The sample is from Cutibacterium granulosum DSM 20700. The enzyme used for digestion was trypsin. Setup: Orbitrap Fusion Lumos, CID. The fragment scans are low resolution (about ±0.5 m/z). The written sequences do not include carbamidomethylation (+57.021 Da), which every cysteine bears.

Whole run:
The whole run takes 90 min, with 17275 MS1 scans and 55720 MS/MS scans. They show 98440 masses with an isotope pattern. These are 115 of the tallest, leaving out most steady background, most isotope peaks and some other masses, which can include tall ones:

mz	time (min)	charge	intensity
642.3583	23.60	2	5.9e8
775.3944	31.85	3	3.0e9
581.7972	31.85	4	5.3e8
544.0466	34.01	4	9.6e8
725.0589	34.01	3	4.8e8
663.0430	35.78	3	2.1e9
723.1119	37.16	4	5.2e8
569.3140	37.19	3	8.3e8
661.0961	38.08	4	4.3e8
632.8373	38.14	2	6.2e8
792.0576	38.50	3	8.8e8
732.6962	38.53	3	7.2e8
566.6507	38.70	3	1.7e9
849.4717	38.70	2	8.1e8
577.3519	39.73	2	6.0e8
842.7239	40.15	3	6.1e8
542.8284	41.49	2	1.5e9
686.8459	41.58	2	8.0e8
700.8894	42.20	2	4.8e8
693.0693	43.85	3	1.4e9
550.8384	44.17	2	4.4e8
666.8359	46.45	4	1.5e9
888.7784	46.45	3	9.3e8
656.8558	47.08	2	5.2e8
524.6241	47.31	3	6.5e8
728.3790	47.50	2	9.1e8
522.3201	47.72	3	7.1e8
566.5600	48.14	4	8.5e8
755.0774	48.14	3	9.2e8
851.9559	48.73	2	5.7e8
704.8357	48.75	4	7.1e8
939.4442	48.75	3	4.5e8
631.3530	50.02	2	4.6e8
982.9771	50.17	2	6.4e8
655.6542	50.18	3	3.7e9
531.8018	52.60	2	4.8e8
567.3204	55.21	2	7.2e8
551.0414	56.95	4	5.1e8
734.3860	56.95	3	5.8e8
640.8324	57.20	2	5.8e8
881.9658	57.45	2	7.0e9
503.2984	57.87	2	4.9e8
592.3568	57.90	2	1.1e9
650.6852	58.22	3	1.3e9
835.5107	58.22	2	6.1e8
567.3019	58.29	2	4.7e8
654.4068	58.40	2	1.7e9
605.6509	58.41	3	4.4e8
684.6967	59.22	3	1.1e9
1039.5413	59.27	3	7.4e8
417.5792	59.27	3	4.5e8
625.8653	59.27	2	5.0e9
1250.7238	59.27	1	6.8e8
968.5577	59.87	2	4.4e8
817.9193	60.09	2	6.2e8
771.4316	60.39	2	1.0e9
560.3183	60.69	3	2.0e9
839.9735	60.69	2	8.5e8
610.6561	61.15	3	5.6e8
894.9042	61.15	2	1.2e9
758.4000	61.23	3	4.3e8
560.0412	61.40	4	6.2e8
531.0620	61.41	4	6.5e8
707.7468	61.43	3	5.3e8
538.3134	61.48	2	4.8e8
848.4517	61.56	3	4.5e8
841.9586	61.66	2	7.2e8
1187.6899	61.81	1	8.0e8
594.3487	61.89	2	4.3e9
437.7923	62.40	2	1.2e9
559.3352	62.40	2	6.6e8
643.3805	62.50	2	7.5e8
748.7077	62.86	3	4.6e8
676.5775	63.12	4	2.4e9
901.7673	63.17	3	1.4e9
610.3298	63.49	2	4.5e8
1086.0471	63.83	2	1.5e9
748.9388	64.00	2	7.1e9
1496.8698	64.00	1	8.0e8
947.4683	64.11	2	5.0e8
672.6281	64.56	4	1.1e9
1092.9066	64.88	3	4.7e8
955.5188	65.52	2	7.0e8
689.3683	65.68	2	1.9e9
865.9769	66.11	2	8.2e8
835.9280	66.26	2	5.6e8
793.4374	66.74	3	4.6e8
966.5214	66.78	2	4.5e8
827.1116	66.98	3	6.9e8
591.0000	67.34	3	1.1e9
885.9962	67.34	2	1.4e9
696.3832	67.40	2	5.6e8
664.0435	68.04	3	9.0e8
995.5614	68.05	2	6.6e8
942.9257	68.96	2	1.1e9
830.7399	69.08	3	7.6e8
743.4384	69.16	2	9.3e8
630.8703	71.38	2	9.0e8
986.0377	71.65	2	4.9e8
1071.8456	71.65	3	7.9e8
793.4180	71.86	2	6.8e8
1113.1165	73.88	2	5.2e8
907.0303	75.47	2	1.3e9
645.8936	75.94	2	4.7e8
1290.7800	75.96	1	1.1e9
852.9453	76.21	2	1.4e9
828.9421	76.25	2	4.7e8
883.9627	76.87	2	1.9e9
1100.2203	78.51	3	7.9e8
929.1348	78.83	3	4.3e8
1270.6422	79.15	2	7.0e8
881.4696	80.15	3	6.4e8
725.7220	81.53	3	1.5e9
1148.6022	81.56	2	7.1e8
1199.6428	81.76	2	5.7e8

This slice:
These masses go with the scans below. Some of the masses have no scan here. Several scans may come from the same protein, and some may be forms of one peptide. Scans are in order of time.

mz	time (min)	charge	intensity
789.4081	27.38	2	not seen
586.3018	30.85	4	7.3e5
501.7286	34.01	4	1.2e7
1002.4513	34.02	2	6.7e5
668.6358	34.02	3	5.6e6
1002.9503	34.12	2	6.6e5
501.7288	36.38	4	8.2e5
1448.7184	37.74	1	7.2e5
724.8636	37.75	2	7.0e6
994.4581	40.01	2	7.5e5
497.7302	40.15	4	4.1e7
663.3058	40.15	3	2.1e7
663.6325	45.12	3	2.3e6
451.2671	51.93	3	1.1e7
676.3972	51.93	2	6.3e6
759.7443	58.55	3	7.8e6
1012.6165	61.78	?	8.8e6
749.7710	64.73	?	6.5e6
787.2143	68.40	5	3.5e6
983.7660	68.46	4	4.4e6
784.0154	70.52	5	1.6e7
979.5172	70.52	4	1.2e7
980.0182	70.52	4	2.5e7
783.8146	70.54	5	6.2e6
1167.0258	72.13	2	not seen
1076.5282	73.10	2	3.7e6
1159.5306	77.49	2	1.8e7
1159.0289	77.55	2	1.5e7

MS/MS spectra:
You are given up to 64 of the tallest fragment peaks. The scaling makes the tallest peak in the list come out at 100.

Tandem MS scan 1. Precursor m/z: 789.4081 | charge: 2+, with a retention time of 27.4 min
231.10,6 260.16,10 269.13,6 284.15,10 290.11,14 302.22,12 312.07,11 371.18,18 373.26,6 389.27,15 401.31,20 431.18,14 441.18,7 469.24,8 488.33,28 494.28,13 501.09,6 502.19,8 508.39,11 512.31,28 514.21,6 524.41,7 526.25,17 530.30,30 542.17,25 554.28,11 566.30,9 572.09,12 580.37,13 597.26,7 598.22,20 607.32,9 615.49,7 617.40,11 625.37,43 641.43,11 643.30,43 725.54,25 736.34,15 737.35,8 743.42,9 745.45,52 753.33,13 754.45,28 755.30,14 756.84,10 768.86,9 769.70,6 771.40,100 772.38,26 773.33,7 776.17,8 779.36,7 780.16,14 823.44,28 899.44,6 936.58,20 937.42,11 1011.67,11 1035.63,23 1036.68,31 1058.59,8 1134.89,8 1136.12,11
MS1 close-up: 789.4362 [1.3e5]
Best match: KENAVVISGIGCSSR with an M+1 precursor (0.80); or none of these (0.20)
Source protein: 2-oxoacid:ferredoxin oxidoreductase subunit beta (L860_01050, A0A9X5R3Q0), if the peptide is right
Fragment matches:
  514.21 a5
  524.41 b5-H2O
  542.17 b5
  566.30 y5
  641.43 b6
  736.34 y7
  737.35 y7 M+1
  754.45 b7
  755.30 b7 M+1
  780.16 precursor-H2O 2+
  823.44 y8
  936.58 y9
  937.42 y9 M+1
  1011.67 b10
  1035.63 y10

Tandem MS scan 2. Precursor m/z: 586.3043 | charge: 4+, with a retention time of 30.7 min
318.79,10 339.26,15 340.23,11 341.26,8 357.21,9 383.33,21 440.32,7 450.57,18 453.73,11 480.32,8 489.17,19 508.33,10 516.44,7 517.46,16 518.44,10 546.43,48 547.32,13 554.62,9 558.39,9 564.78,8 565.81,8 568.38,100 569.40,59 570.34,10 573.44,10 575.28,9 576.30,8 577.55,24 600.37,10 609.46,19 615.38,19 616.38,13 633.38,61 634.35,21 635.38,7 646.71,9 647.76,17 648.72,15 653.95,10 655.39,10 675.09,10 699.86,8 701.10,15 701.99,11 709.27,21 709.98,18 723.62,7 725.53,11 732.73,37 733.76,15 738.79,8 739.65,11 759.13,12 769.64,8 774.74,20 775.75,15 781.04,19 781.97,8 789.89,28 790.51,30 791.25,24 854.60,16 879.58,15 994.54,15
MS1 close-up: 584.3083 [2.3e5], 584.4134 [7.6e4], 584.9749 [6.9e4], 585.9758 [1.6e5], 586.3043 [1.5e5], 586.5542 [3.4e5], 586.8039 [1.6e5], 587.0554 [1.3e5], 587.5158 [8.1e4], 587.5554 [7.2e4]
Best match: RILYSMDDMNVRPDRPHVK (0.98)
Source protein: DNA topoisomerase (ATP-hydrolyzing) (H641_01126, U1FF50)
Fragment matches:
  383.33 y3 or b3
  440.32 b7 2+
  480.32 y4
  546.43 b4
  547.32 b4 M+1
  609.46 y10 2+
  615.38 b5-H2O
  633.38 b5
  634.35 b5 M+1
  675.09 y11 2+
  732.73 y12 2+
  789.89 y13 2+
  879.58 b7
  994.54 b8

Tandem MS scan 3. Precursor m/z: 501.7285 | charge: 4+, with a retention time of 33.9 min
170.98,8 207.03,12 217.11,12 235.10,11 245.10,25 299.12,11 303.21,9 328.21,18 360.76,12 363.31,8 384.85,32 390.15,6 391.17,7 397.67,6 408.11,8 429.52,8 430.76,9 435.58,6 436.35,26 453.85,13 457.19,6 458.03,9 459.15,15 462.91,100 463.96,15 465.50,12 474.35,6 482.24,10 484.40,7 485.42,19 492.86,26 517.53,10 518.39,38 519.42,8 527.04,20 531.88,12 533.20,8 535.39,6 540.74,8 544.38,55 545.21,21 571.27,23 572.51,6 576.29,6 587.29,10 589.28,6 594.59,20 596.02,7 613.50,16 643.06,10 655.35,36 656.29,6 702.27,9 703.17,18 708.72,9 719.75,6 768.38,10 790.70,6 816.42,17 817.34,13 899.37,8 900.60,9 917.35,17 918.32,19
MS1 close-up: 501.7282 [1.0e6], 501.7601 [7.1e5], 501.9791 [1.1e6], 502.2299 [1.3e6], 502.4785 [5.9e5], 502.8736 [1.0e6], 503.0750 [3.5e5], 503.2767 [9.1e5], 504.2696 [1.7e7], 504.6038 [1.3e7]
Best match: FPYYMNTYGM[Oxidation]HTIHGR (0.99)
Source protein: 2-oxoacid:ferredoxin oxidoreductase subunit beta (L860_01050, A0A9X5R3Q0)
Fragment matches:
  217.11 a2
  245.10 b2
  360.76 y6 2+
  363.31 y9 3+
  390.15 b3-H2O
  408.11 b3
  462.91 y8 2+
  482.24 y4
  531.88 b8-H2O 2+
  535.39 y9-H2O 2+
  540.74 b8 2+
  544.38 y9 2+
  571.27 b4
  643.06 b10 2+ or y11-H2O 2+
  702.27 b5
  816.42 b6
  899.37 b7-H2O
  917.35 b7

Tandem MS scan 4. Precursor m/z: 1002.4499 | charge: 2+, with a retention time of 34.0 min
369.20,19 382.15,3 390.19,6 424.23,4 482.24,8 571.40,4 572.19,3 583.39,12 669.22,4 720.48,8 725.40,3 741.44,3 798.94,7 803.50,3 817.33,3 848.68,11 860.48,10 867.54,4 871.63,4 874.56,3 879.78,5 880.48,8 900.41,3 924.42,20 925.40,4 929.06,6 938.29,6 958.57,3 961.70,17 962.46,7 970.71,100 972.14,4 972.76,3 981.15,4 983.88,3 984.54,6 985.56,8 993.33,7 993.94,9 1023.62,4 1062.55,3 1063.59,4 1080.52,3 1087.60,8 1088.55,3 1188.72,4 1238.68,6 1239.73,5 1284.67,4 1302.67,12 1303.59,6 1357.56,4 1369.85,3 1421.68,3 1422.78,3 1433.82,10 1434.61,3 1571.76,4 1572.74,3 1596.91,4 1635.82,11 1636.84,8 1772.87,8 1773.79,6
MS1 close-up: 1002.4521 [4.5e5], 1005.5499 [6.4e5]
Best match: FPYYMNTYGM[Oxidation]HTIHGR (0.99)
Source protein: 2-oxoacid:ferredoxin oxidoreductase subunit beta (L860_01050, A0A9X5R3Q0)
Fragment matches:
  369.20 y3
  390.19 b3-H2O
  482.24 y4
  571.40 b4
  583.39 y5
  720.48 y6
  798.94 y13 2+
  867.54 y7
  880.48 y14 2+
  900.41 b7-NH3
  924.42 y8
  925.40 y8 M+1
  929.06 y15 2+
  1062.55 b8-H2O
  1063.59 b8-NH3
  1080.52 b8
  1087.60 y9
  1088.55 y9 M+1
  1188.72 y10
  1302.67 y11
  1303.59 y11 M+1
  1421.68 b11
  1422.78 b11 M+1
  1433.82 y12
  1596.91 y13
  1635.82 b13
  1636.84 b13 M+1
  1772.87 b14
  1773.79 b14 M+1

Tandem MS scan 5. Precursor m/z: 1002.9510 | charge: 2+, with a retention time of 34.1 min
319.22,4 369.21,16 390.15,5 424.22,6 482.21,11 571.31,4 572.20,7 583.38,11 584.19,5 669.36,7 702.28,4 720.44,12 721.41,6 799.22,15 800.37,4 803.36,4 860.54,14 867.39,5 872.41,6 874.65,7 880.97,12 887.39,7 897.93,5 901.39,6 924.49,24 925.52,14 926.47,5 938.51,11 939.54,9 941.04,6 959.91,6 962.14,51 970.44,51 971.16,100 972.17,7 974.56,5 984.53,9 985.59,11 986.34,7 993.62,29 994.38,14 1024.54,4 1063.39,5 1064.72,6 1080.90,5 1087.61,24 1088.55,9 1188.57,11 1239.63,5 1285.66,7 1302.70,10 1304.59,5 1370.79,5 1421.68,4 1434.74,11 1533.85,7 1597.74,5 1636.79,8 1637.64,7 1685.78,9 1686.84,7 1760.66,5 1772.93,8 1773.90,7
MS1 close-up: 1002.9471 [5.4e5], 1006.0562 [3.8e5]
Relative to scan 4, the neutral mass is about 1.00 Da heavier. The peaks in common include scan 4's y4, y5, y6, y7, y8, y9, y10 and y14 2+.
Best match: FPYYMN[Deamidated]TYGM[Oxidation]HTIHGR (0.90)
Source protein: 2-oxoacid:ferredoxin oxidoreductase subunit beta (L860_01050, A0A9X5R3Q0)
Fragment matches:
  369.21 y3
  390.15 b3-H2O
  482.21 y4
  571.31 b4
  583.38 y5
  584.19 y5 M+1
  702.28 b5
  720.44 y6
  721.41 y6 M+1
  799.22 b6-H2O or y13 2+
  867.39 y7
  880.97 y14 2+
  887.39 b14 2+
  901.39 b7-NH3
  924.49 y8
  925.52 y8 M+1
  1063.39 b8-H2O
  1087.61 y9
  1088.55 y9 M+1
  1188.57 y10
  1434.74 y12
  1597.74 y13
  1636.79 b13
  1637.64 b13 M+1
  1760.66 y14

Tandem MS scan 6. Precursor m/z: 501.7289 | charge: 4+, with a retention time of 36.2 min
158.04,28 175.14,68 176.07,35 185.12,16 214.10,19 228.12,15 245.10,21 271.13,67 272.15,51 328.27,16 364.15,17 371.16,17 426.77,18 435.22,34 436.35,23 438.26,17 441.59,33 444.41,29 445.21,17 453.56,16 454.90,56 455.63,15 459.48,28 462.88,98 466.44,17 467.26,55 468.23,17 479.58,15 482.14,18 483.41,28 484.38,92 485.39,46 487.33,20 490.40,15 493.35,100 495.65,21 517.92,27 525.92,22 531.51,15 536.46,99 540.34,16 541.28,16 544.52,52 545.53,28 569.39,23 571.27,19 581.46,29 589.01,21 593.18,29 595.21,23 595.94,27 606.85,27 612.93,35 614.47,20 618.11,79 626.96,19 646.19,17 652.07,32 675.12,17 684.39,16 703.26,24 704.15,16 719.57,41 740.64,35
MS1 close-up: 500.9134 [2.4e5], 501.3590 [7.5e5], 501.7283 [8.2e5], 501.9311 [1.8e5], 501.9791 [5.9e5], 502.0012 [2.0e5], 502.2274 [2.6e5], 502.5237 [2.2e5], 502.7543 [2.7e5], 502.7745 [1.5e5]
Same precursor as scan 3, but 2 min later. Recurring here: scan 3's b2, b4, y4, y8 2+ and y9 2+.
Best match: FPYYMNTYGM[Oxidation]HTIHGR (0.80); or FPYYM[Oxidation]NTYGMHTIHGR (0.20)
Source protein: 2-oxoacid:ferredoxin oxidoreductase subunit beta (L860_01050, A0A9X5R3Q0)
Fragment matches, taking the likeliest candidate:
  175.14 y1
  214.10 y2-H2O
  245.10 b2
  435.22 y11 3+
  462.88 y8 2+
  482.14 y4
  544.52 y9 2+
  569.39 b9 2+
  571.27 b4
  652.07 y11 2+

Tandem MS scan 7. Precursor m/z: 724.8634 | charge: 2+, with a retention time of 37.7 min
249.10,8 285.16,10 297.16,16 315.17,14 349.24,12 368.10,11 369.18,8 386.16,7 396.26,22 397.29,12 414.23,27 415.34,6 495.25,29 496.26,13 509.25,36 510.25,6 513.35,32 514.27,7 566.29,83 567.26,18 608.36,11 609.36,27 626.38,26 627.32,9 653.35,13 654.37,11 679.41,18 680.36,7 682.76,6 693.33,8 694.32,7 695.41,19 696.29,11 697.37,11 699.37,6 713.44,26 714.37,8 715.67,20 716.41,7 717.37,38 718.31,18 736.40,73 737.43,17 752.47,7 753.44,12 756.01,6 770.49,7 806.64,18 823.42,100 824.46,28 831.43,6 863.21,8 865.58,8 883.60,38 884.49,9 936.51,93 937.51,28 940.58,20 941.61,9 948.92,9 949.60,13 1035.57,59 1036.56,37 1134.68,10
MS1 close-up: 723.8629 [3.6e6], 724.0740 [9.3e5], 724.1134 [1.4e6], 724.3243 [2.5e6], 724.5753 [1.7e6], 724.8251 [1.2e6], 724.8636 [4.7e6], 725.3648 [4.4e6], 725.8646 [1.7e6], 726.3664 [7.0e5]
Best match: ENAVVISGIGCSSR (0.99)
Source protein: 2-oxoacid:ferredoxin oxidoreductase subunit beta (L860_01050, A0A9X5R3Q0)
Fragment matches:
  297.16 b3-H2O
  315.17 b3
  349.24 y3
  386.16 a4
  396.26 b4-H2O
  414.23 b4
  415.34 b4 M+1
  495.25 b5-H2O
  509.25 y4
  510.25 y4 M+1
  513.35 b5
  514.27 b5 M+1
  566.29 y5
  567.26 y5 M+1
  608.36 b6-H2O
  609.36 b6-NH3
  626.38 b6
  627.32 b6 M+1
  679.41 y6
  680.36 y6 M+1
  695.41 b7-H2O
  696.29 b7-H2O M+1
  713.44 b7
  714.37 b7 M+1
  736.40 y7
  737.43 y7 M+1
  752.47 b8-H2O
  753.44 b8-NH3
  770.49 b8
  823.42 y8
  824.46 y8 M+1
  865.58 b9-H2O
  883.60 b9
  884.49 b9 M+1
  936.51 y9
  937.51 y9 M+1
  940.58 b10
  941.61 b10 M+1
  1035.57 y10
  1036.56 y10 M+1
  1134.68 y11

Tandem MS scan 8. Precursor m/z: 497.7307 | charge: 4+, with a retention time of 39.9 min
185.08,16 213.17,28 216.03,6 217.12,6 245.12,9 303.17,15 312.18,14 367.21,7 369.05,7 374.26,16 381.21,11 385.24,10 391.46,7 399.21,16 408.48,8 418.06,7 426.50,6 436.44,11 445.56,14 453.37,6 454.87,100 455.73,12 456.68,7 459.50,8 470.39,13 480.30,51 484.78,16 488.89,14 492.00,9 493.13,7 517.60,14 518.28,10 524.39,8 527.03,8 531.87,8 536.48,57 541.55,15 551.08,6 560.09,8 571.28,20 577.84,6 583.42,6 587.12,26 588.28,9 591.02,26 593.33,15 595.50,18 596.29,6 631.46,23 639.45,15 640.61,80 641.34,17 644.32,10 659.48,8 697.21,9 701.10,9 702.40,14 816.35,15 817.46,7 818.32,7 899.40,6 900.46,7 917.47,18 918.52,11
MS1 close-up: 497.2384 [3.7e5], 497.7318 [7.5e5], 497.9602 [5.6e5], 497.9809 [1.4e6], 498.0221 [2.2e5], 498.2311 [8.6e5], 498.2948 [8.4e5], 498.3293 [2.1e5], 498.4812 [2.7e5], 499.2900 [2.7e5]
Relative to scan 3, the neutral mass is about 15.99 Da lighter. Shared peaks include that scan's b2, b4, b6 and b7. Shifted by that mass, divided by the ion's charge: that scan's y8 2+ to 454.87, y9 2+ to 536.48.
Best match: FPYYMNTYGMHTIHGR (0.99)
Source protein: 2-oxoacid:ferredoxin oxidoreductase subunit beta (L860_01050, A0A9X5R3Q0)
Fragment matches:
  217.12 a2
  245.12 b2
  369.05 y3
  426.50 y7 2+
  454.87 y8 2+
  531.87 b8-H2O 2+
  536.48 y9 2+
  571.28 b4
  577.84 y10-H2O 2+
  583.42 y5
  587.12 y10 2+
  702.40 b5 or y6-H2O
  816.35 b6
  817.46 b6 M+1
  899.40 b7-H2O
  900.46 b7-NH3
  917.47 b7
  918.52 b7 M+1

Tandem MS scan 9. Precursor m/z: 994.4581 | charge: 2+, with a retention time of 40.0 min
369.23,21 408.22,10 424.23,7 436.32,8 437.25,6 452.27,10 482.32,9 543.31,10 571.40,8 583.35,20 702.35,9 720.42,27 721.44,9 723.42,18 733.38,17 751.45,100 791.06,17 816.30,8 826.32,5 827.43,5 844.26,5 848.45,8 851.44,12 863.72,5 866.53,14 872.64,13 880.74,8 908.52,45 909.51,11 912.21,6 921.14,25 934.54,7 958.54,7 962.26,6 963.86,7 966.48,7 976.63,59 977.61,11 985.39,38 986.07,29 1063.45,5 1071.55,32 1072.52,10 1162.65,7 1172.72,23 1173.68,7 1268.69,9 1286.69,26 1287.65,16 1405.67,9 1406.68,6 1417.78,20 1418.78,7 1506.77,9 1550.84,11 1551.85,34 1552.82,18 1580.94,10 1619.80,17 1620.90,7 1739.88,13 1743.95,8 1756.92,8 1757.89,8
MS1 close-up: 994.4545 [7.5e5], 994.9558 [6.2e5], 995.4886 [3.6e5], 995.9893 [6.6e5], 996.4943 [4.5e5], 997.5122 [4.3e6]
Same neutral mass as scan 8, in a different charge state and at about the same time. Recurring here: that scan's b4, b6, y3 and y5.
Best match: FPYYMNTYGMHTIHGR (0.90)
Source protein: 2-oxoacid:ferredoxin oxidoreductase subunit beta (L860_01050, A0A9X5R3Q0)
Fragment matches:
  369.23 y3
  408.22 b3
  482.32 y4
  543.31 a4
  571.40 b4
  583.35 y5
  702.35 b5
  720.42 y6
  721.44 y6 M+1
  791.06 y13 2+
  816.30 b6
  851.44 y7
  872.64 y14 2+
  908.52 y8
  909.51 y8 M+1
  921.14 y15 2+
  985.39 precursor-H2O 2+
  1063.45 b8-NH3
  1071.55 y9
  1072.52 y9 M+1
  1172.72 y10
  1173.68 y10 M+1
  1268.69 b10 or y11-H2O
  1286.69 y11
  1287.65 y11 M+1
  1405.67 b11
  1406.68 b11 M+1
  1417.78 y12
  1418.78 y12 M+1
  1506.77 b12
  1580.94 y13
  1619.80 b13
  1620.90 b13 M+1
  1743.95 y14
  1756.92 b14
  1757.89 b14 M+1

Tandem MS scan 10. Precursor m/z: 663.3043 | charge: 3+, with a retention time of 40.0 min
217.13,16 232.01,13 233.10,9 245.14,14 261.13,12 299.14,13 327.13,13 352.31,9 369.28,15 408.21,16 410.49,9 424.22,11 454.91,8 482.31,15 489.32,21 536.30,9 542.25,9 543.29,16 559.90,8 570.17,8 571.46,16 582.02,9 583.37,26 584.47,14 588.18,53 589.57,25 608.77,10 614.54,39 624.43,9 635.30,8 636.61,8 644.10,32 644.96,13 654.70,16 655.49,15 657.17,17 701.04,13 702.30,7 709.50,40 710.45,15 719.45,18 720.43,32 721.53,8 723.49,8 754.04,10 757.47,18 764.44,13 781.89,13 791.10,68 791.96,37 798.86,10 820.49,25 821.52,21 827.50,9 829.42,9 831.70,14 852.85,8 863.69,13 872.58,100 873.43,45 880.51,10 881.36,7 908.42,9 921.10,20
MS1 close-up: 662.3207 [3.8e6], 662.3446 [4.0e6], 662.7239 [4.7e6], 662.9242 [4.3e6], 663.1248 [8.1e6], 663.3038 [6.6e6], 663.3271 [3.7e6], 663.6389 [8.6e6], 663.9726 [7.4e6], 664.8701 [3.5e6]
Same neutral mass as scan 8, in a different charge state and at about the same time. Shared peaks include scan 8's b2, y3, y5, y8 2+ and y9 2+.
Best match: FPYYMNTYGMHTIHGR (0.99)
Source protein: 2-oxoacid:ferredoxin oxidoreductase subunit beta (L860_01050, A0A9X5R3Q0)
Fragment matches:
  217.13 a2
  245.14 b2
  369.28 y3
  408.21 b3
  454.91 y8 2+
  482.31 y4
  536.30 y9 2+
  543.29 a4
  583.37 y5
  614.54 y15 3+
  644.10 y11 2+
  702.30 b5
  709.50 y12 2+
  720.43 y6
  721.53 y6 M+1
  754.04 b12 2+
  791.10 y13 2+
  872.58 y14 2+
  908.42 y8
  921.10 y15 2+

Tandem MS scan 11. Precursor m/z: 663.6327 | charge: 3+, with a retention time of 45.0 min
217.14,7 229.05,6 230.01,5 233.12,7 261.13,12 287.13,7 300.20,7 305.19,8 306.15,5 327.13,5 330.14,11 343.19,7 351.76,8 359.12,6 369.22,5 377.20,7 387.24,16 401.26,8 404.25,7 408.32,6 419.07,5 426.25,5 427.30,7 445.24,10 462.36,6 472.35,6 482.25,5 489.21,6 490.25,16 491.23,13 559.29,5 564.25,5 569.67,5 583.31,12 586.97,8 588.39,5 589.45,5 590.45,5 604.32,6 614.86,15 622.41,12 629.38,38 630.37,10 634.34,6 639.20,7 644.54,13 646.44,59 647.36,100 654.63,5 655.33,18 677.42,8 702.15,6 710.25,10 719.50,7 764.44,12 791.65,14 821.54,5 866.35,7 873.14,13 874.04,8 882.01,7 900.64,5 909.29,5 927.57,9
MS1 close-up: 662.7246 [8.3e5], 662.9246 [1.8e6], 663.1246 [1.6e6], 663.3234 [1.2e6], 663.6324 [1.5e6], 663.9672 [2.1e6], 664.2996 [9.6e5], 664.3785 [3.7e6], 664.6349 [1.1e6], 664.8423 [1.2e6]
Against scan 9, this peptide measures about 0.97 Da heavier. The peaks in common include that scan's b3, y3, y4, y5 and y14 2+.
Best match: FPYYMN[Deamidated]TYGMHTIHGR (0.80); or none of these (0.20)
Source protein: 2-oxoacid:ferredoxin oxidoreductase subunit beta (L860_01050, A0A9X5R3Q0), if the peptide is right
Fragment matches:
  217.14 a2
  369.22 y3
  408.32 b3
  482.25 y4
  583.31 y5
  614.86 y15 3+
  644.54 y11 2+
  710.25 y12 2+
  791.65 y13 2+
  873.14 y14 2+

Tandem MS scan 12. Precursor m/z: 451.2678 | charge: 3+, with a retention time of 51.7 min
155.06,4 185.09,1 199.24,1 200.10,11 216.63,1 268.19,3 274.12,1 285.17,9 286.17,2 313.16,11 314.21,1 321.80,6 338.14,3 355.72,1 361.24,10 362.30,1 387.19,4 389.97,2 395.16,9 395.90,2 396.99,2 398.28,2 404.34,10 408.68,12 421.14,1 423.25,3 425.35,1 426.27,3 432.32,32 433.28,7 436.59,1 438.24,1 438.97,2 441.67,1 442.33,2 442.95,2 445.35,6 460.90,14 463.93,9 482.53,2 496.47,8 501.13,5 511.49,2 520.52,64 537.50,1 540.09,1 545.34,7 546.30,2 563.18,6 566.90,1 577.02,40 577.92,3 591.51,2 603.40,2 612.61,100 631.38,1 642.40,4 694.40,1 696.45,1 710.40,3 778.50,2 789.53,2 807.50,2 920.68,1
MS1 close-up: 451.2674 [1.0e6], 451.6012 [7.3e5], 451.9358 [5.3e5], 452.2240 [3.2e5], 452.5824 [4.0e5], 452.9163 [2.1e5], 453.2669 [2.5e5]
Best match: GAALLHFPLASVR (0.99)
Source protein: DNA topoisomerase (ATP-hydrolyzing) (H641_01126, U1FF50)
Fragment matches:
  200.10 b3
  285.17 a4
  313.16 b4
  321.80 y6 2+
  361.24 y3
  362.30 y3 M+1
  395.16 y7 2+ or b8-H2O 2+
  404.34 b8 2+
  408.68 y11 3+
  426.27 b5
  432.32 y4
  433.28 y4 M+1
  445.35 precursor-H2O 3+
  460.90 b9 2+
  463.93 y8 2+
  496.47 b10 2+
  520.52 y9 2+
  577.02 y10 2+
  612.61 y11 2+
  642.40 y6
  710.40 b7

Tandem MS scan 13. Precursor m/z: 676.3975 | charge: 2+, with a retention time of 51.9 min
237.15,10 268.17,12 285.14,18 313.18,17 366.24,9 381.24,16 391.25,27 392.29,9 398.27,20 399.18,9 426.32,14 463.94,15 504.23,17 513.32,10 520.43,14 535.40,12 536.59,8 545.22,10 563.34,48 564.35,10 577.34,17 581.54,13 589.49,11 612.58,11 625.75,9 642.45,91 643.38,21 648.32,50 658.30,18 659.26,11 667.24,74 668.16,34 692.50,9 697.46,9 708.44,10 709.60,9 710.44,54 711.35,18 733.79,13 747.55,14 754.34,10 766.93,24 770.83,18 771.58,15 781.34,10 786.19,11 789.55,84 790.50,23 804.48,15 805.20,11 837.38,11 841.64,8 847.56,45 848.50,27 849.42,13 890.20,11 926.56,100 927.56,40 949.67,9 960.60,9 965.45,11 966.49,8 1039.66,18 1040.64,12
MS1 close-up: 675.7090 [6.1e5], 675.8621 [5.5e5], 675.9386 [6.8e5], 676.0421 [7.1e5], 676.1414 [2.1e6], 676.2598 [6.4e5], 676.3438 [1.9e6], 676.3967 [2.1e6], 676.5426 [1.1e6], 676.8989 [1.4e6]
Same neutral mass as scan 12, at another charge and at about the same time. Recurring here: scan 12's b4, b5, b7, y6, y8 2+, y9 2+ and y11 2+.
Best match: GAALLHFPLASVR (0.99)
Source protein: DNA topoisomerase (ATP-hydrolyzing) (H641_01126, U1FF50)
Fragment matches:
  285.14 a4
  313.18 b4
  398.27 a5
  426.32 b5
  463.94 y8 2+
  520.43 y9 2+
  535.40 a6
  563.34 b6
  564.35 b6 M+1
  612.58 y11 2+
  642.45 y6
  643.38 y6 M+1
  648.32 y12 2+
  667.24 precursor-H2O 2+
  692.50 b7-H2O
  710.44 b7
  711.35 b7 M+1
  789.55 y7
  790.50 y7 M+1
  926.56 y8
  927.56 y8 M+1
  1039.66 y9
  1040.64 y9 M+1

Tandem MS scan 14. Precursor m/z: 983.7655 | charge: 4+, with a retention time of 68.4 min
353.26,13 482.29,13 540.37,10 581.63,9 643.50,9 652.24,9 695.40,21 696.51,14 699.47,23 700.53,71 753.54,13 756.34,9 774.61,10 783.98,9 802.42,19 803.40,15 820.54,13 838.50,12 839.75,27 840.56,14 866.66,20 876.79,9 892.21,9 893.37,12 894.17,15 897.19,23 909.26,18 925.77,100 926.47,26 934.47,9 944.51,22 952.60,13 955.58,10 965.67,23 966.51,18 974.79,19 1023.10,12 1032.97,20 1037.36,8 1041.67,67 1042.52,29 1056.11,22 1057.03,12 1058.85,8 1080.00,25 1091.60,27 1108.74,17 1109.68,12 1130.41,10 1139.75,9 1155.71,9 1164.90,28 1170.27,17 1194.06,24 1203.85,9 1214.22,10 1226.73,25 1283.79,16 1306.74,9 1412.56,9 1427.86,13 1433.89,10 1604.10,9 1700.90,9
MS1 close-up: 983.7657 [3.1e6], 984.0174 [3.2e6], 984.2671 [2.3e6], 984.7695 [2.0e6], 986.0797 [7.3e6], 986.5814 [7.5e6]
Best match: APAIATGLAVSRPDLAVFVMTGDGDALSIGGNHLIHAM[Oxidation]R with an M+1 precursor (0.55); or APAIATGLAVSRPDLAVFVMTGDGDALSIGGN[Deamidated]HLIHAM[Oxidation]R (0.45)
Source protein: 2-oxoacid:ferredoxin oxidoreductase subunit beta (L860_01050, A0A9X5R3Q0)
Fragment matches, taking the likeliest candidate:
  353.26 b4
  643.50 y5
  695.40 b8
  756.34 y6
  802.42 b17 2+
  893.37 y7
  897.19 y17 2+
  925.77 b19 2+
  934.47 b11-H2O
  952.60 b11
  1023.10 y29 3+
  1041.67 y20 2+ or b21 2+
  1056.11 y30 3+
  1108.74 b12
  1109.68 b12 M+1
  1164.90 y22 2+
  1170.27 y34 3+
  1412.56 y27 2+
  1433.89 b15
  1604.10 b17

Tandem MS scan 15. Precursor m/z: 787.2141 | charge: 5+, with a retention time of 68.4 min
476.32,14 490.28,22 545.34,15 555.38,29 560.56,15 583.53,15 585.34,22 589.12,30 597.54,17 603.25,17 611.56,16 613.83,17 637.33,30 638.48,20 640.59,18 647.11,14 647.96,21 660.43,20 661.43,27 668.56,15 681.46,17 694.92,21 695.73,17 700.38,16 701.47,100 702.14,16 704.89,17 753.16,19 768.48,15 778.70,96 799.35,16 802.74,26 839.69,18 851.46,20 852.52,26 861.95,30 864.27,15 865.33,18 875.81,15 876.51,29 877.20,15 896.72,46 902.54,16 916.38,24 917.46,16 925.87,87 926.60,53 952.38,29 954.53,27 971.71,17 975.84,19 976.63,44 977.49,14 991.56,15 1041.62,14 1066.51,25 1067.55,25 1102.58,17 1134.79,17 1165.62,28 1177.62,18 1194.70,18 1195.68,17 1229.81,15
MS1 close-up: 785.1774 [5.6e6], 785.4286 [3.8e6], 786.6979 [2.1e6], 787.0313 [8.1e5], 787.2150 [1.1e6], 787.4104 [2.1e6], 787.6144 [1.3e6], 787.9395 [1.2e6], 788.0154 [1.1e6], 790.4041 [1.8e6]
Best match: APAIATGLAVSRPDLAVFVMTGDGDALSIGGNHLIHAM[Oxidation]R with an M+1 precursor (0.65); or APAIATGLAVSRPDLAVFVM[Oxidation]TGDGDALSIGGNHLIHAMR with an M+1 precursor (0.05); or none of these (0.30)
Source protein: 2-oxoacid:ferredoxin oxidoreductase subunit beta (L860_01050, A0A9X5R3Q0), if the peptide is right
Fragment matches, taking the likeliest candidate:
  802.74 b17 2+
  925.87 b19 2+
  1041.62 y20 2+ or b21 2+

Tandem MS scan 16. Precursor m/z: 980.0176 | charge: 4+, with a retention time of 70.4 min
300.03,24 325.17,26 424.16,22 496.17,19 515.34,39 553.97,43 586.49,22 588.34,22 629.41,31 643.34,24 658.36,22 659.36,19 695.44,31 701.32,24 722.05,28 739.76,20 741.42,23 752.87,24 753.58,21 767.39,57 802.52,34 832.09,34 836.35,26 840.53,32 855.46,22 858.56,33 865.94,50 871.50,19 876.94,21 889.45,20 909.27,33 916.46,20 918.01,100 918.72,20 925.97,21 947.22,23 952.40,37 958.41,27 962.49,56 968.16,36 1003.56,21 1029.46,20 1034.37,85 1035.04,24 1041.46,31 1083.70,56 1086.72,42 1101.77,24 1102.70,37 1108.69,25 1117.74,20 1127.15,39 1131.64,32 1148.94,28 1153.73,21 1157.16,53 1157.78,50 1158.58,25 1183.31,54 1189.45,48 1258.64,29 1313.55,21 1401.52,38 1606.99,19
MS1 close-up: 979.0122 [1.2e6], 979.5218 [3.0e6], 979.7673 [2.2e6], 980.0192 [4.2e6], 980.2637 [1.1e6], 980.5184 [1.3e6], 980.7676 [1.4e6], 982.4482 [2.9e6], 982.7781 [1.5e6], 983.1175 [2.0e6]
Best match: APAIATGLAVSRPDLAVFVMTGDGDALSIGGN[Deamidated]HLIHAMR with an M+1 precursor (0.85); or none of these (0.15)
Source protein: 2-oxoacid:ferredoxin oxidoreductase subunit beta (L860_01050, A0A9X5R3Q0)
Fragment matches:
  325.17 a4
  424.16 b5
  496.17 y4-H2O
  553.97 y10 2+
  695.44 b8
  752.87 b16 2+
  802.52 b17 2+
  832.09 y16 2+
  889.45 y17 2+
  916.46 b19-H2O 2+
  918.01 y18 2+
  925.97 b19 2+
  952.40 b11
  1034.37 y20 2+
  1041.46 b21 2+
  1083.70 y21 2+
  1108.69 b12
  1131.64 y33 3+
  1157.16 y22 2+

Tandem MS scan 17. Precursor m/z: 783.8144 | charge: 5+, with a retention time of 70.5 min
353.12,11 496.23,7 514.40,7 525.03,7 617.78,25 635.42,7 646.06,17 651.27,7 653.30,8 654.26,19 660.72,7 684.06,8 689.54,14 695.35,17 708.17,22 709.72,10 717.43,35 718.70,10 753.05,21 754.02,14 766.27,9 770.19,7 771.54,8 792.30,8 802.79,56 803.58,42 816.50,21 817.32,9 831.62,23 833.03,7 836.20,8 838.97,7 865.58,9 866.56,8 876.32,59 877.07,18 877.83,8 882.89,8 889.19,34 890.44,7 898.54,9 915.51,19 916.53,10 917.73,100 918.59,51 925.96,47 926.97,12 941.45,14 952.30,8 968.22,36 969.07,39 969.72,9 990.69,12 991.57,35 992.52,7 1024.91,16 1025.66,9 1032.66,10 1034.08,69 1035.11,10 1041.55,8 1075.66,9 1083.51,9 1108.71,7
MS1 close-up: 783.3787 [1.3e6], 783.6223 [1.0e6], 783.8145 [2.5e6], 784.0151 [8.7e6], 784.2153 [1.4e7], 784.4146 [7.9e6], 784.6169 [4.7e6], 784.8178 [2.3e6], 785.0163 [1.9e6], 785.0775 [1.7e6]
Best match: APAIATGLAVSRPDLAVFVMTGDGDALSIGGNHLIHAMR (0.99)
Source protein: 2-oxoacid:ferredoxin oxidoreductase subunit beta (L860_01050, A0A9X5R3Q0)
Fragment matches:
  353.12 b4
  514.40 y4
  653.30 y12 2+
  689.54 y20 3+
  695.35 b8
  717.43 b15 2+
  753.05 b16 2+
  766.27 b9
  771.54 y22 3+
  802.79 b17 2+ or y15 2+
  831.62 y16 2+
  865.58 b10
  876.32 b18 2+
  889.19 y17 2+
  917.73 y18 2+
  925.96 b19 2+
  968.22 y19 2+
  991.57 y8
  992.52 y8 M+1
  1032.66 b21-H2O 2+
  1041.55 b21 2+
  1083.51 y21 2+
  1108.71 b12

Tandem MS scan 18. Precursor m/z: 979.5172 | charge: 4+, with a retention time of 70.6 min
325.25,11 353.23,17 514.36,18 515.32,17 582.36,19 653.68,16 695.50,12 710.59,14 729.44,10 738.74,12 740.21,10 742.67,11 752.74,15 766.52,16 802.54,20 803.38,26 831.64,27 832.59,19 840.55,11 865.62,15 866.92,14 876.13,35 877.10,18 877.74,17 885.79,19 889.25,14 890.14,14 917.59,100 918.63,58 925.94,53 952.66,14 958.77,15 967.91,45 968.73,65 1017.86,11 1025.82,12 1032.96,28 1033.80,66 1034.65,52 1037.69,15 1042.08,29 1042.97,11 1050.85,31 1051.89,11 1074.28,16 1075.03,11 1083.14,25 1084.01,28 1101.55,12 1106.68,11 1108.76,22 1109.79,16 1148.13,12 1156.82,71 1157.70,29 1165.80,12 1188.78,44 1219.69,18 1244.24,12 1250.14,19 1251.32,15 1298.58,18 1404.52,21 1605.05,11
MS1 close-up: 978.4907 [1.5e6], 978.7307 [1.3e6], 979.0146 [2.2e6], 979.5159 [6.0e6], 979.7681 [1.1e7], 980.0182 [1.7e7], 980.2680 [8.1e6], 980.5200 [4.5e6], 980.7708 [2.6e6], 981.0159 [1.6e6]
The same neutral mass as scan 17, in a different charge state and at about the same time. The peaks in common include that scan's b12, b18 2+, b19 2+, y4, y16 2+, y18 2+, y19 2+ and y21 2+.
Best match: APAIATGLAVSRPDLAVFVMTGDGDALSIGGNHLIHAMR (0.99)
Source protein: 2-oxoacid:ferredoxin oxidoreductase subunit beta (L860_01050, A0A9X5R3Q0)
Fragment matches:
  325.25 a4
  353.23 b4
  514.36 y4
  582.36 b7
  695.50 b8
  740.21 y6
  766.52 b9
  802.54 b17 2+
  831.64 y16 2+
  865.62 b10
  876.13 b18 2+
  917.59 y18 2+
  925.94 b19 2+
  952.66 b11
  967.91 y19 2+
  1017.86 y29 3+
  1033.80 y20 2+
  1050.85 y30 3+
  1074.28 y21-H2O 2+ or y31 3+
  1083.14 y21 2+
  1108.76 b12
  1109.79 b12 M+1
  1156.82 y22 2+
  1298.58 y25 2+
  1404.52 y27 2+
  1605.05 y15

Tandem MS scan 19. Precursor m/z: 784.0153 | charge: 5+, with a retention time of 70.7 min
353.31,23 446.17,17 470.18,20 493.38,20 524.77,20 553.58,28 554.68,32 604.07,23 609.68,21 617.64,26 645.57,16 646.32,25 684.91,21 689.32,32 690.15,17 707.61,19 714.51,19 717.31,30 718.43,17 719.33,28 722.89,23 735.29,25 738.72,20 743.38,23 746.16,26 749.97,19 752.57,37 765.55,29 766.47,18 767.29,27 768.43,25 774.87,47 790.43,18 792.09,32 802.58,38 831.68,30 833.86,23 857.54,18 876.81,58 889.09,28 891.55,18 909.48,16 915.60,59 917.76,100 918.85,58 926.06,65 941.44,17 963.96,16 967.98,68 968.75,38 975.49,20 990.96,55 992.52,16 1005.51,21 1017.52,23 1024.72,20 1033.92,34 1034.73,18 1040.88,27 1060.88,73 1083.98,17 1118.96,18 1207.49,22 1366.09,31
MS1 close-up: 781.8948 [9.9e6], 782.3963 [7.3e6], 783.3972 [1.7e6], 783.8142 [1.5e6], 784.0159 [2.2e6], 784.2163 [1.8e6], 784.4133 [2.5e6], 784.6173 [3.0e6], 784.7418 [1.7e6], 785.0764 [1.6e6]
Best match: APAIATGLAVSRPDLAVFVMTGDGDALSIGGNHLIHAMR with an M+1 precursor (0.75); or APAIATGLAVSRPDLAVFVMTGDGDALSIGGN[Deamidated]HLIHAMR (0.15)
Source protein: 2-oxoacid:ferredoxin oxidoreductase subunit beta (L860_01050, A0A9X5R3Q0)
Fragment matches, taking the likeliest candidate:
  353.31 b4
  524.77 y9 2+
  553.58 y10 2+
  689.32 y20 3+
  717.31 b15 2+
  802.58 b17 2+
  831.68 y16 2+
  889.09 y17 2+
  917.76 y18 2+
  967.98 y19 2+
  990.96 b20 2+
  1033.92 y20 2+

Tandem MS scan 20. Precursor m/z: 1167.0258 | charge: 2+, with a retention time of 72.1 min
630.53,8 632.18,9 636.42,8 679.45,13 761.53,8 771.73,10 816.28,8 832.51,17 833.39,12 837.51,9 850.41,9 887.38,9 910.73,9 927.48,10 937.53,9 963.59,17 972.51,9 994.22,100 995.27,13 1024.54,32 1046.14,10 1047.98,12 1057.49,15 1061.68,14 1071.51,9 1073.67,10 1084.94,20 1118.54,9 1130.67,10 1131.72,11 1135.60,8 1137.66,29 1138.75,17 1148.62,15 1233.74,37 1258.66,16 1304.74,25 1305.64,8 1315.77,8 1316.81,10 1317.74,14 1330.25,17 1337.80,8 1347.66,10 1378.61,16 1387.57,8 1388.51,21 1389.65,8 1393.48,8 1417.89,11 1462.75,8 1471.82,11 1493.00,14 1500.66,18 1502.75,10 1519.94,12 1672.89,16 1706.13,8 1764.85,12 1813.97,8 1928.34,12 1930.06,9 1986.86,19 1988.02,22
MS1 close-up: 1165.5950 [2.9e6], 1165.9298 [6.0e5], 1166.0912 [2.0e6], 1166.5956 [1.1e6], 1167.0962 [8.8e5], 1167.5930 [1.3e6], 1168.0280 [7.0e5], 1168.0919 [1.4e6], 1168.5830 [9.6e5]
Best match: WCPGCGDYSILSTFQGM[Oxidation]LPK (0.90)
Source protein: 2-oxoacid:ferredoxin oxidoreductase subunit beta (L860_01050, A0A9X5R3Q0)
Fragment matches:
  937.53 y8
  994.22 y18 2+
  1024.54 y9
  1137.66 y10
  1138.75 y10 M+1
  1233.74 y11-NH3
  1337.80 y12
  1378.61 b12-H2O
  1500.66 y13
  1672.89 y15
  1986.86 y18
  1988.02 y18 M+1

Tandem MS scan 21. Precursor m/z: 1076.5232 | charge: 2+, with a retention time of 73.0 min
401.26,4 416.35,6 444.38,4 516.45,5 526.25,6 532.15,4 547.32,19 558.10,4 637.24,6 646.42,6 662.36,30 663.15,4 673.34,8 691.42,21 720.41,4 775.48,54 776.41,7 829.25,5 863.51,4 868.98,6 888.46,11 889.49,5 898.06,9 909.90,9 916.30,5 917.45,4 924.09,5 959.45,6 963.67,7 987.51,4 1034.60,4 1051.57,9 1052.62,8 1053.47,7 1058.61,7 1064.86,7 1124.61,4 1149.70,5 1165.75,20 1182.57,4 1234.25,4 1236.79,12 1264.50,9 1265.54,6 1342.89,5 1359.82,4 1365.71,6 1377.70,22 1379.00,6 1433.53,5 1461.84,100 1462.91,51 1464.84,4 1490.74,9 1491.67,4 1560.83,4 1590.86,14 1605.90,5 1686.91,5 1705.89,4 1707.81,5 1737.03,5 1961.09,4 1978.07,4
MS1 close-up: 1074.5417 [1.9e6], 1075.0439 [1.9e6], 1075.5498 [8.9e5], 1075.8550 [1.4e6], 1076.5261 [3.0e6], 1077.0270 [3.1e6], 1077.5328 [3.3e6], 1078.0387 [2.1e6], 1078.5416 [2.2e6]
Best match: AFDLDEPQANYILDMQLR (0.99)
Source protein: DNA topoisomerase (ATP-hydrolyzing) (H641_01126, U1FF50)
Fragment matches:
  416.35 y3
  547.32 y4
  662.36 y5
  673.34 b6-H2O
  691.42 b6
  775.48 y6
  776.41 y6 M+1
  888.46 y7 or a8
  909.90 y15 2+
  987.51 b9
  1034.60 y8-NH3
  1051.57 y8
  1165.75 y9
  1236.79 y10
  1264.50 b11
  1265.54 b11 M+1
  1359.82 b12-H2O
  1377.70 b12
  1461.84 y12
  1462.91 y12 M+1
  1490.74 b13
  1491.67 b13 M+1
  1590.86 y13
  1605.90 b14
  1705.89 y14
  1961.09 b17-NH3
  1978.07 b17

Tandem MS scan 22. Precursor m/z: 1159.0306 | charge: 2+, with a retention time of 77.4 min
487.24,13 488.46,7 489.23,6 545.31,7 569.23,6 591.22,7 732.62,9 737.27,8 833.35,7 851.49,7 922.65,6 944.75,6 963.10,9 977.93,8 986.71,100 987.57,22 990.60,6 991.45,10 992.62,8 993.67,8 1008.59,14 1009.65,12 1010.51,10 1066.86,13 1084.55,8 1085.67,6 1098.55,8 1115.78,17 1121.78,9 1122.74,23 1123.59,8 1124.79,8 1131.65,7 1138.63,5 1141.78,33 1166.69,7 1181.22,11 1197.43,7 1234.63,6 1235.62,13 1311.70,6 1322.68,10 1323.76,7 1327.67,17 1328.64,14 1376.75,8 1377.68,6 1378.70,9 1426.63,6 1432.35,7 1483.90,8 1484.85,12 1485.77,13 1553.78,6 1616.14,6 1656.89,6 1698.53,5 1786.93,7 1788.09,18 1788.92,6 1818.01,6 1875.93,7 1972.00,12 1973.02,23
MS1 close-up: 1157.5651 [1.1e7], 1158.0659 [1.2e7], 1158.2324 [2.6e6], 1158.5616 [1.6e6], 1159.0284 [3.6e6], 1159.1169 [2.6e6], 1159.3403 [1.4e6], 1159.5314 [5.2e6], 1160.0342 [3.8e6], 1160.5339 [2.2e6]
Relative to scan 20, the neutral mass is about 15.99 Da lighter. Shifted by that mass: that scan's y9 to 1008.59, y10 to 1121.78, y13 to 1484.85, y15 to 1656.89.
Best match: WCPGCGDYSILSTFQGMLPK (0.90)
Source protein: 2-oxoacid:ferredoxin oxidoreductase subunit beta (L860_01050, A0A9X5R3Q0)
Fragment matches:
  545.31 y5
  833.35 b7
  990.60 y9-H2O
  991.45 y9-NH3
  992.62 y9-NH3 M+1
  1008.59 y9
  1121.78 y10
  1234.63 y11
  1378.70 b12-H2O
  1484.85 y13
  1485.77 y13 M+1
  1656.89 y15

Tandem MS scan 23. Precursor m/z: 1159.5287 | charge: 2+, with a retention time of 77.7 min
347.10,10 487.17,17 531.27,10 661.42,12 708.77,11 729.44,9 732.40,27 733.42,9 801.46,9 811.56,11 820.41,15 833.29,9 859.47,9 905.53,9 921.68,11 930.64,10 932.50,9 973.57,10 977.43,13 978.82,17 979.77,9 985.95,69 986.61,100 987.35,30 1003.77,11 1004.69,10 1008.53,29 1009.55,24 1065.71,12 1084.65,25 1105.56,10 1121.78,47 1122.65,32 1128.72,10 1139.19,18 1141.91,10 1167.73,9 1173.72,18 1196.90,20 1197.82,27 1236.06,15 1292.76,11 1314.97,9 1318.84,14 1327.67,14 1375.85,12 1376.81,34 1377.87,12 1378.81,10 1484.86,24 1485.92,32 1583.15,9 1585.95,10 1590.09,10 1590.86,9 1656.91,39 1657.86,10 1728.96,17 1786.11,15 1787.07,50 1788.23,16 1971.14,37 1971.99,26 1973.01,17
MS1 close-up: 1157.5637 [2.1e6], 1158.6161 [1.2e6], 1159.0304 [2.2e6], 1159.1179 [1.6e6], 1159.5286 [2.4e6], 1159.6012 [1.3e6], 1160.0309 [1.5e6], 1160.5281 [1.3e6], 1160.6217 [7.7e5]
Best match: WCPGCGDYSILSTFQGMLPK with an M+1 precursor (0.90)
Source protein: 2-oxoacid:ferredoxin oxidoreductase subunit beta (L860_01050, A0A9X5R3Q0)
Fragment matches:
  347.10 b2
  661.42 b5
  820.41 y7
  833.29 b7
  921.68 y8
  985.95 y18 2+
  1008.53 y9
  1121.78 y10
  1122.65 y10 M+1
  1484.86 y13
  1656.91 y15
  1657.86 y15 M+1
  1971.14 y18
  1971.99 y18 M+1

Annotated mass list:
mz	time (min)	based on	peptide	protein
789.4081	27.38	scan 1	KENAVVISGIGCSSR with an M+1 precursor (uncertain)	2-oxoacid:ferredoxin oxidoreductase subunit beta (A0A9X5R3Q0), if the peptide is right
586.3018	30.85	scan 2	RILYSMDDMNVRPDRPHVK	DNA topoisomerase (ATP-hydrolyzing) (U1FF50)
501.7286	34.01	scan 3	FPYYMNTYGM[Oxidation]HTIHGR	2-oxoacid:ferredoxin oxidoreductase subunit beta (A0A9X5R3Q0)
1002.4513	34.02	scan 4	FPYYMNTYGM[Oxidation]HTIHGR	2-oxoacid:ferredoxin oxidoreductase subunit beta (A0A9X5R3Q0)
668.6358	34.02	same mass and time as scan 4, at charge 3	FPYYMNTYGM[Oxidation]HTIHGR	2-oxoacid:ferredoxin oxidoreductase subunit beta (A0A9X5R3Q0)
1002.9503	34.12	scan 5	FPYYMN[Deamidated]TYGM[Oxidation]HTIHGR	2-oxoacid:ferredoxin oxidoreductase subunit beta (A0A9X5R3Q0)
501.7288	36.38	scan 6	FPYYMNTYGM[Oxidation]HTIHGR (site uncertain)	2-oxoacid:ferredoxin oxidoreductase subunit beta (A0A9X5R3Q0)
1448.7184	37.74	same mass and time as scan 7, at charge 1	ENAVVISGIGCSSR	2-oxoacid:ferredoxin oxidoreductase subunit beta (A0A9X5R3Q0)
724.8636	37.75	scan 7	ENAVVISGIGCSSR	2-oxoacid:ferredoxin oxidoreductase subunit beta (A0A9X5R3Q0)
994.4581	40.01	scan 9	FPYYMNTYGMHTIHGR	2-oxoacid:ferredoxin oxidoreductase subunit beta (A0A9X5R3Q0)
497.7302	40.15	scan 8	FPYYMNTYGMHTIHGR	2-oxoacid:ferredoxin oxidoreductase subunit beta (A0A9X5R3Q0)
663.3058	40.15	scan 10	FPYYMNTYGMHTIHGR	2-oxoacid:ferredoxin oxidoreductase subunit beta (A0A9X5R3Q0)
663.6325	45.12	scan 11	FPYYMN[Deamidated]TYGMHTIHGR (uncertain)	2-oxoacid:ferredoxin oxidoreductase subunit beta (A0A9X5R3Q0), if the peptide is right
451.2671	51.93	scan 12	GAALLHFPLASVR	DNA topoisomerase (ATP-hydrolyzing) (U1FF50)
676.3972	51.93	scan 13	GAALLHFPLASVR	DNA topoisomerase (ATP-hydrolyzing) (U1FF50)
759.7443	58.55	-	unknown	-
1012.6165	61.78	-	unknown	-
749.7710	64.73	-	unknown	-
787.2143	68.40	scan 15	APAIATGLAVSRPDLAVFVMTGDGDALSIGGNHLIHAM[Oxidation]R with an M+1 precursor (uncertain)	2-oxoacid:ferredoxin oxidoreductase subunit beta (A0A9X5R3Q0), if the peptide is right
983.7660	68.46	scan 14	APAIATGLAVSRPDLAVFVMTGDGDALSIGGNHLIHAM[Oxidation]R with an M+1 precursor (uncertain)	2-oxoacid:ferredoxin oxidoreductase subunit beta (A0A9X5R3Q0)
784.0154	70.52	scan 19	APAIATGLAVSRPDLAVFVMTGDGDALSIGGNHLIHAMR with an M+1 precursor (uncertain)	2-oxoacid:ferredoxin oxidoreductase subunit beta (A0A9X5R3Q0)
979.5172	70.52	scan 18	APAIATGLAVSRPDLAVFVMTGDGDALSIGGNHLIHAMR	2-oxoacid:ferredoxin oxidoreductase subunit beta (A0A9X5R3Q0)
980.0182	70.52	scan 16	APAIATGLAVSRPDLAVFVMTGDGDALSIGGN[Deamidated]HLIHAMR with an M+1 precursor	2-oxoacid:ferredoxin oxidoreductase subunit beta (A0A9X5R3Q0)
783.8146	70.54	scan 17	APAIATGLAVSRPDLAVFVMTGDGDALSIGGNHLIHAMR	2-oxoacid:ferredoxin oxidoreductase subunit beta (A0A9X5R3Q0)
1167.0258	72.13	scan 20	WCPGCGDYSILSTFQGM[Oxidation]LPK	2-oxoacid:ferredoxin oxidoreductase subunit beta (A0A9X5R3Q0)
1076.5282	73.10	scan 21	AFDLDEPQANYILDMQLR	DNA topoisomerase (ATP-hydrolyzing) (U1FF50)
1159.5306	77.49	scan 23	WCPGCGDYSILSTFQGMLPK with an M+1 precursor	2-oxoacid:ferredoxin oxidoreductase subunit beta (A0A9X5R3Q0)
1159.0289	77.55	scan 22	WCPGCGDYSILSTFQGMLPK	2-oxoacid:ferredoxin oxidoreductase subunit beta (A0A9X5R3Q0)

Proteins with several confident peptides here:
- Scans 2, 12, 13 and 21: 3 peptides of DNA topoisomerase (ATP-hydrolyzing) (H641_01126, U1FF50). These scans cover residues 53-71, 418-435 and 667-679 of its 867 residues.
- Scans 3, 4, 5, 6, 7, 8, 9, 10, 14, 16, 17, 18, 19, 20, 22 and 23: 4 peptides of 2-oxoacid:ferredoxin oxidoreductase subunit beta (L860_01050, A0A9X5R3Q0). These scans cover residues 38-57 and 63-131 of its 363 residues. Scans 1, 11 and 15 may belong here too.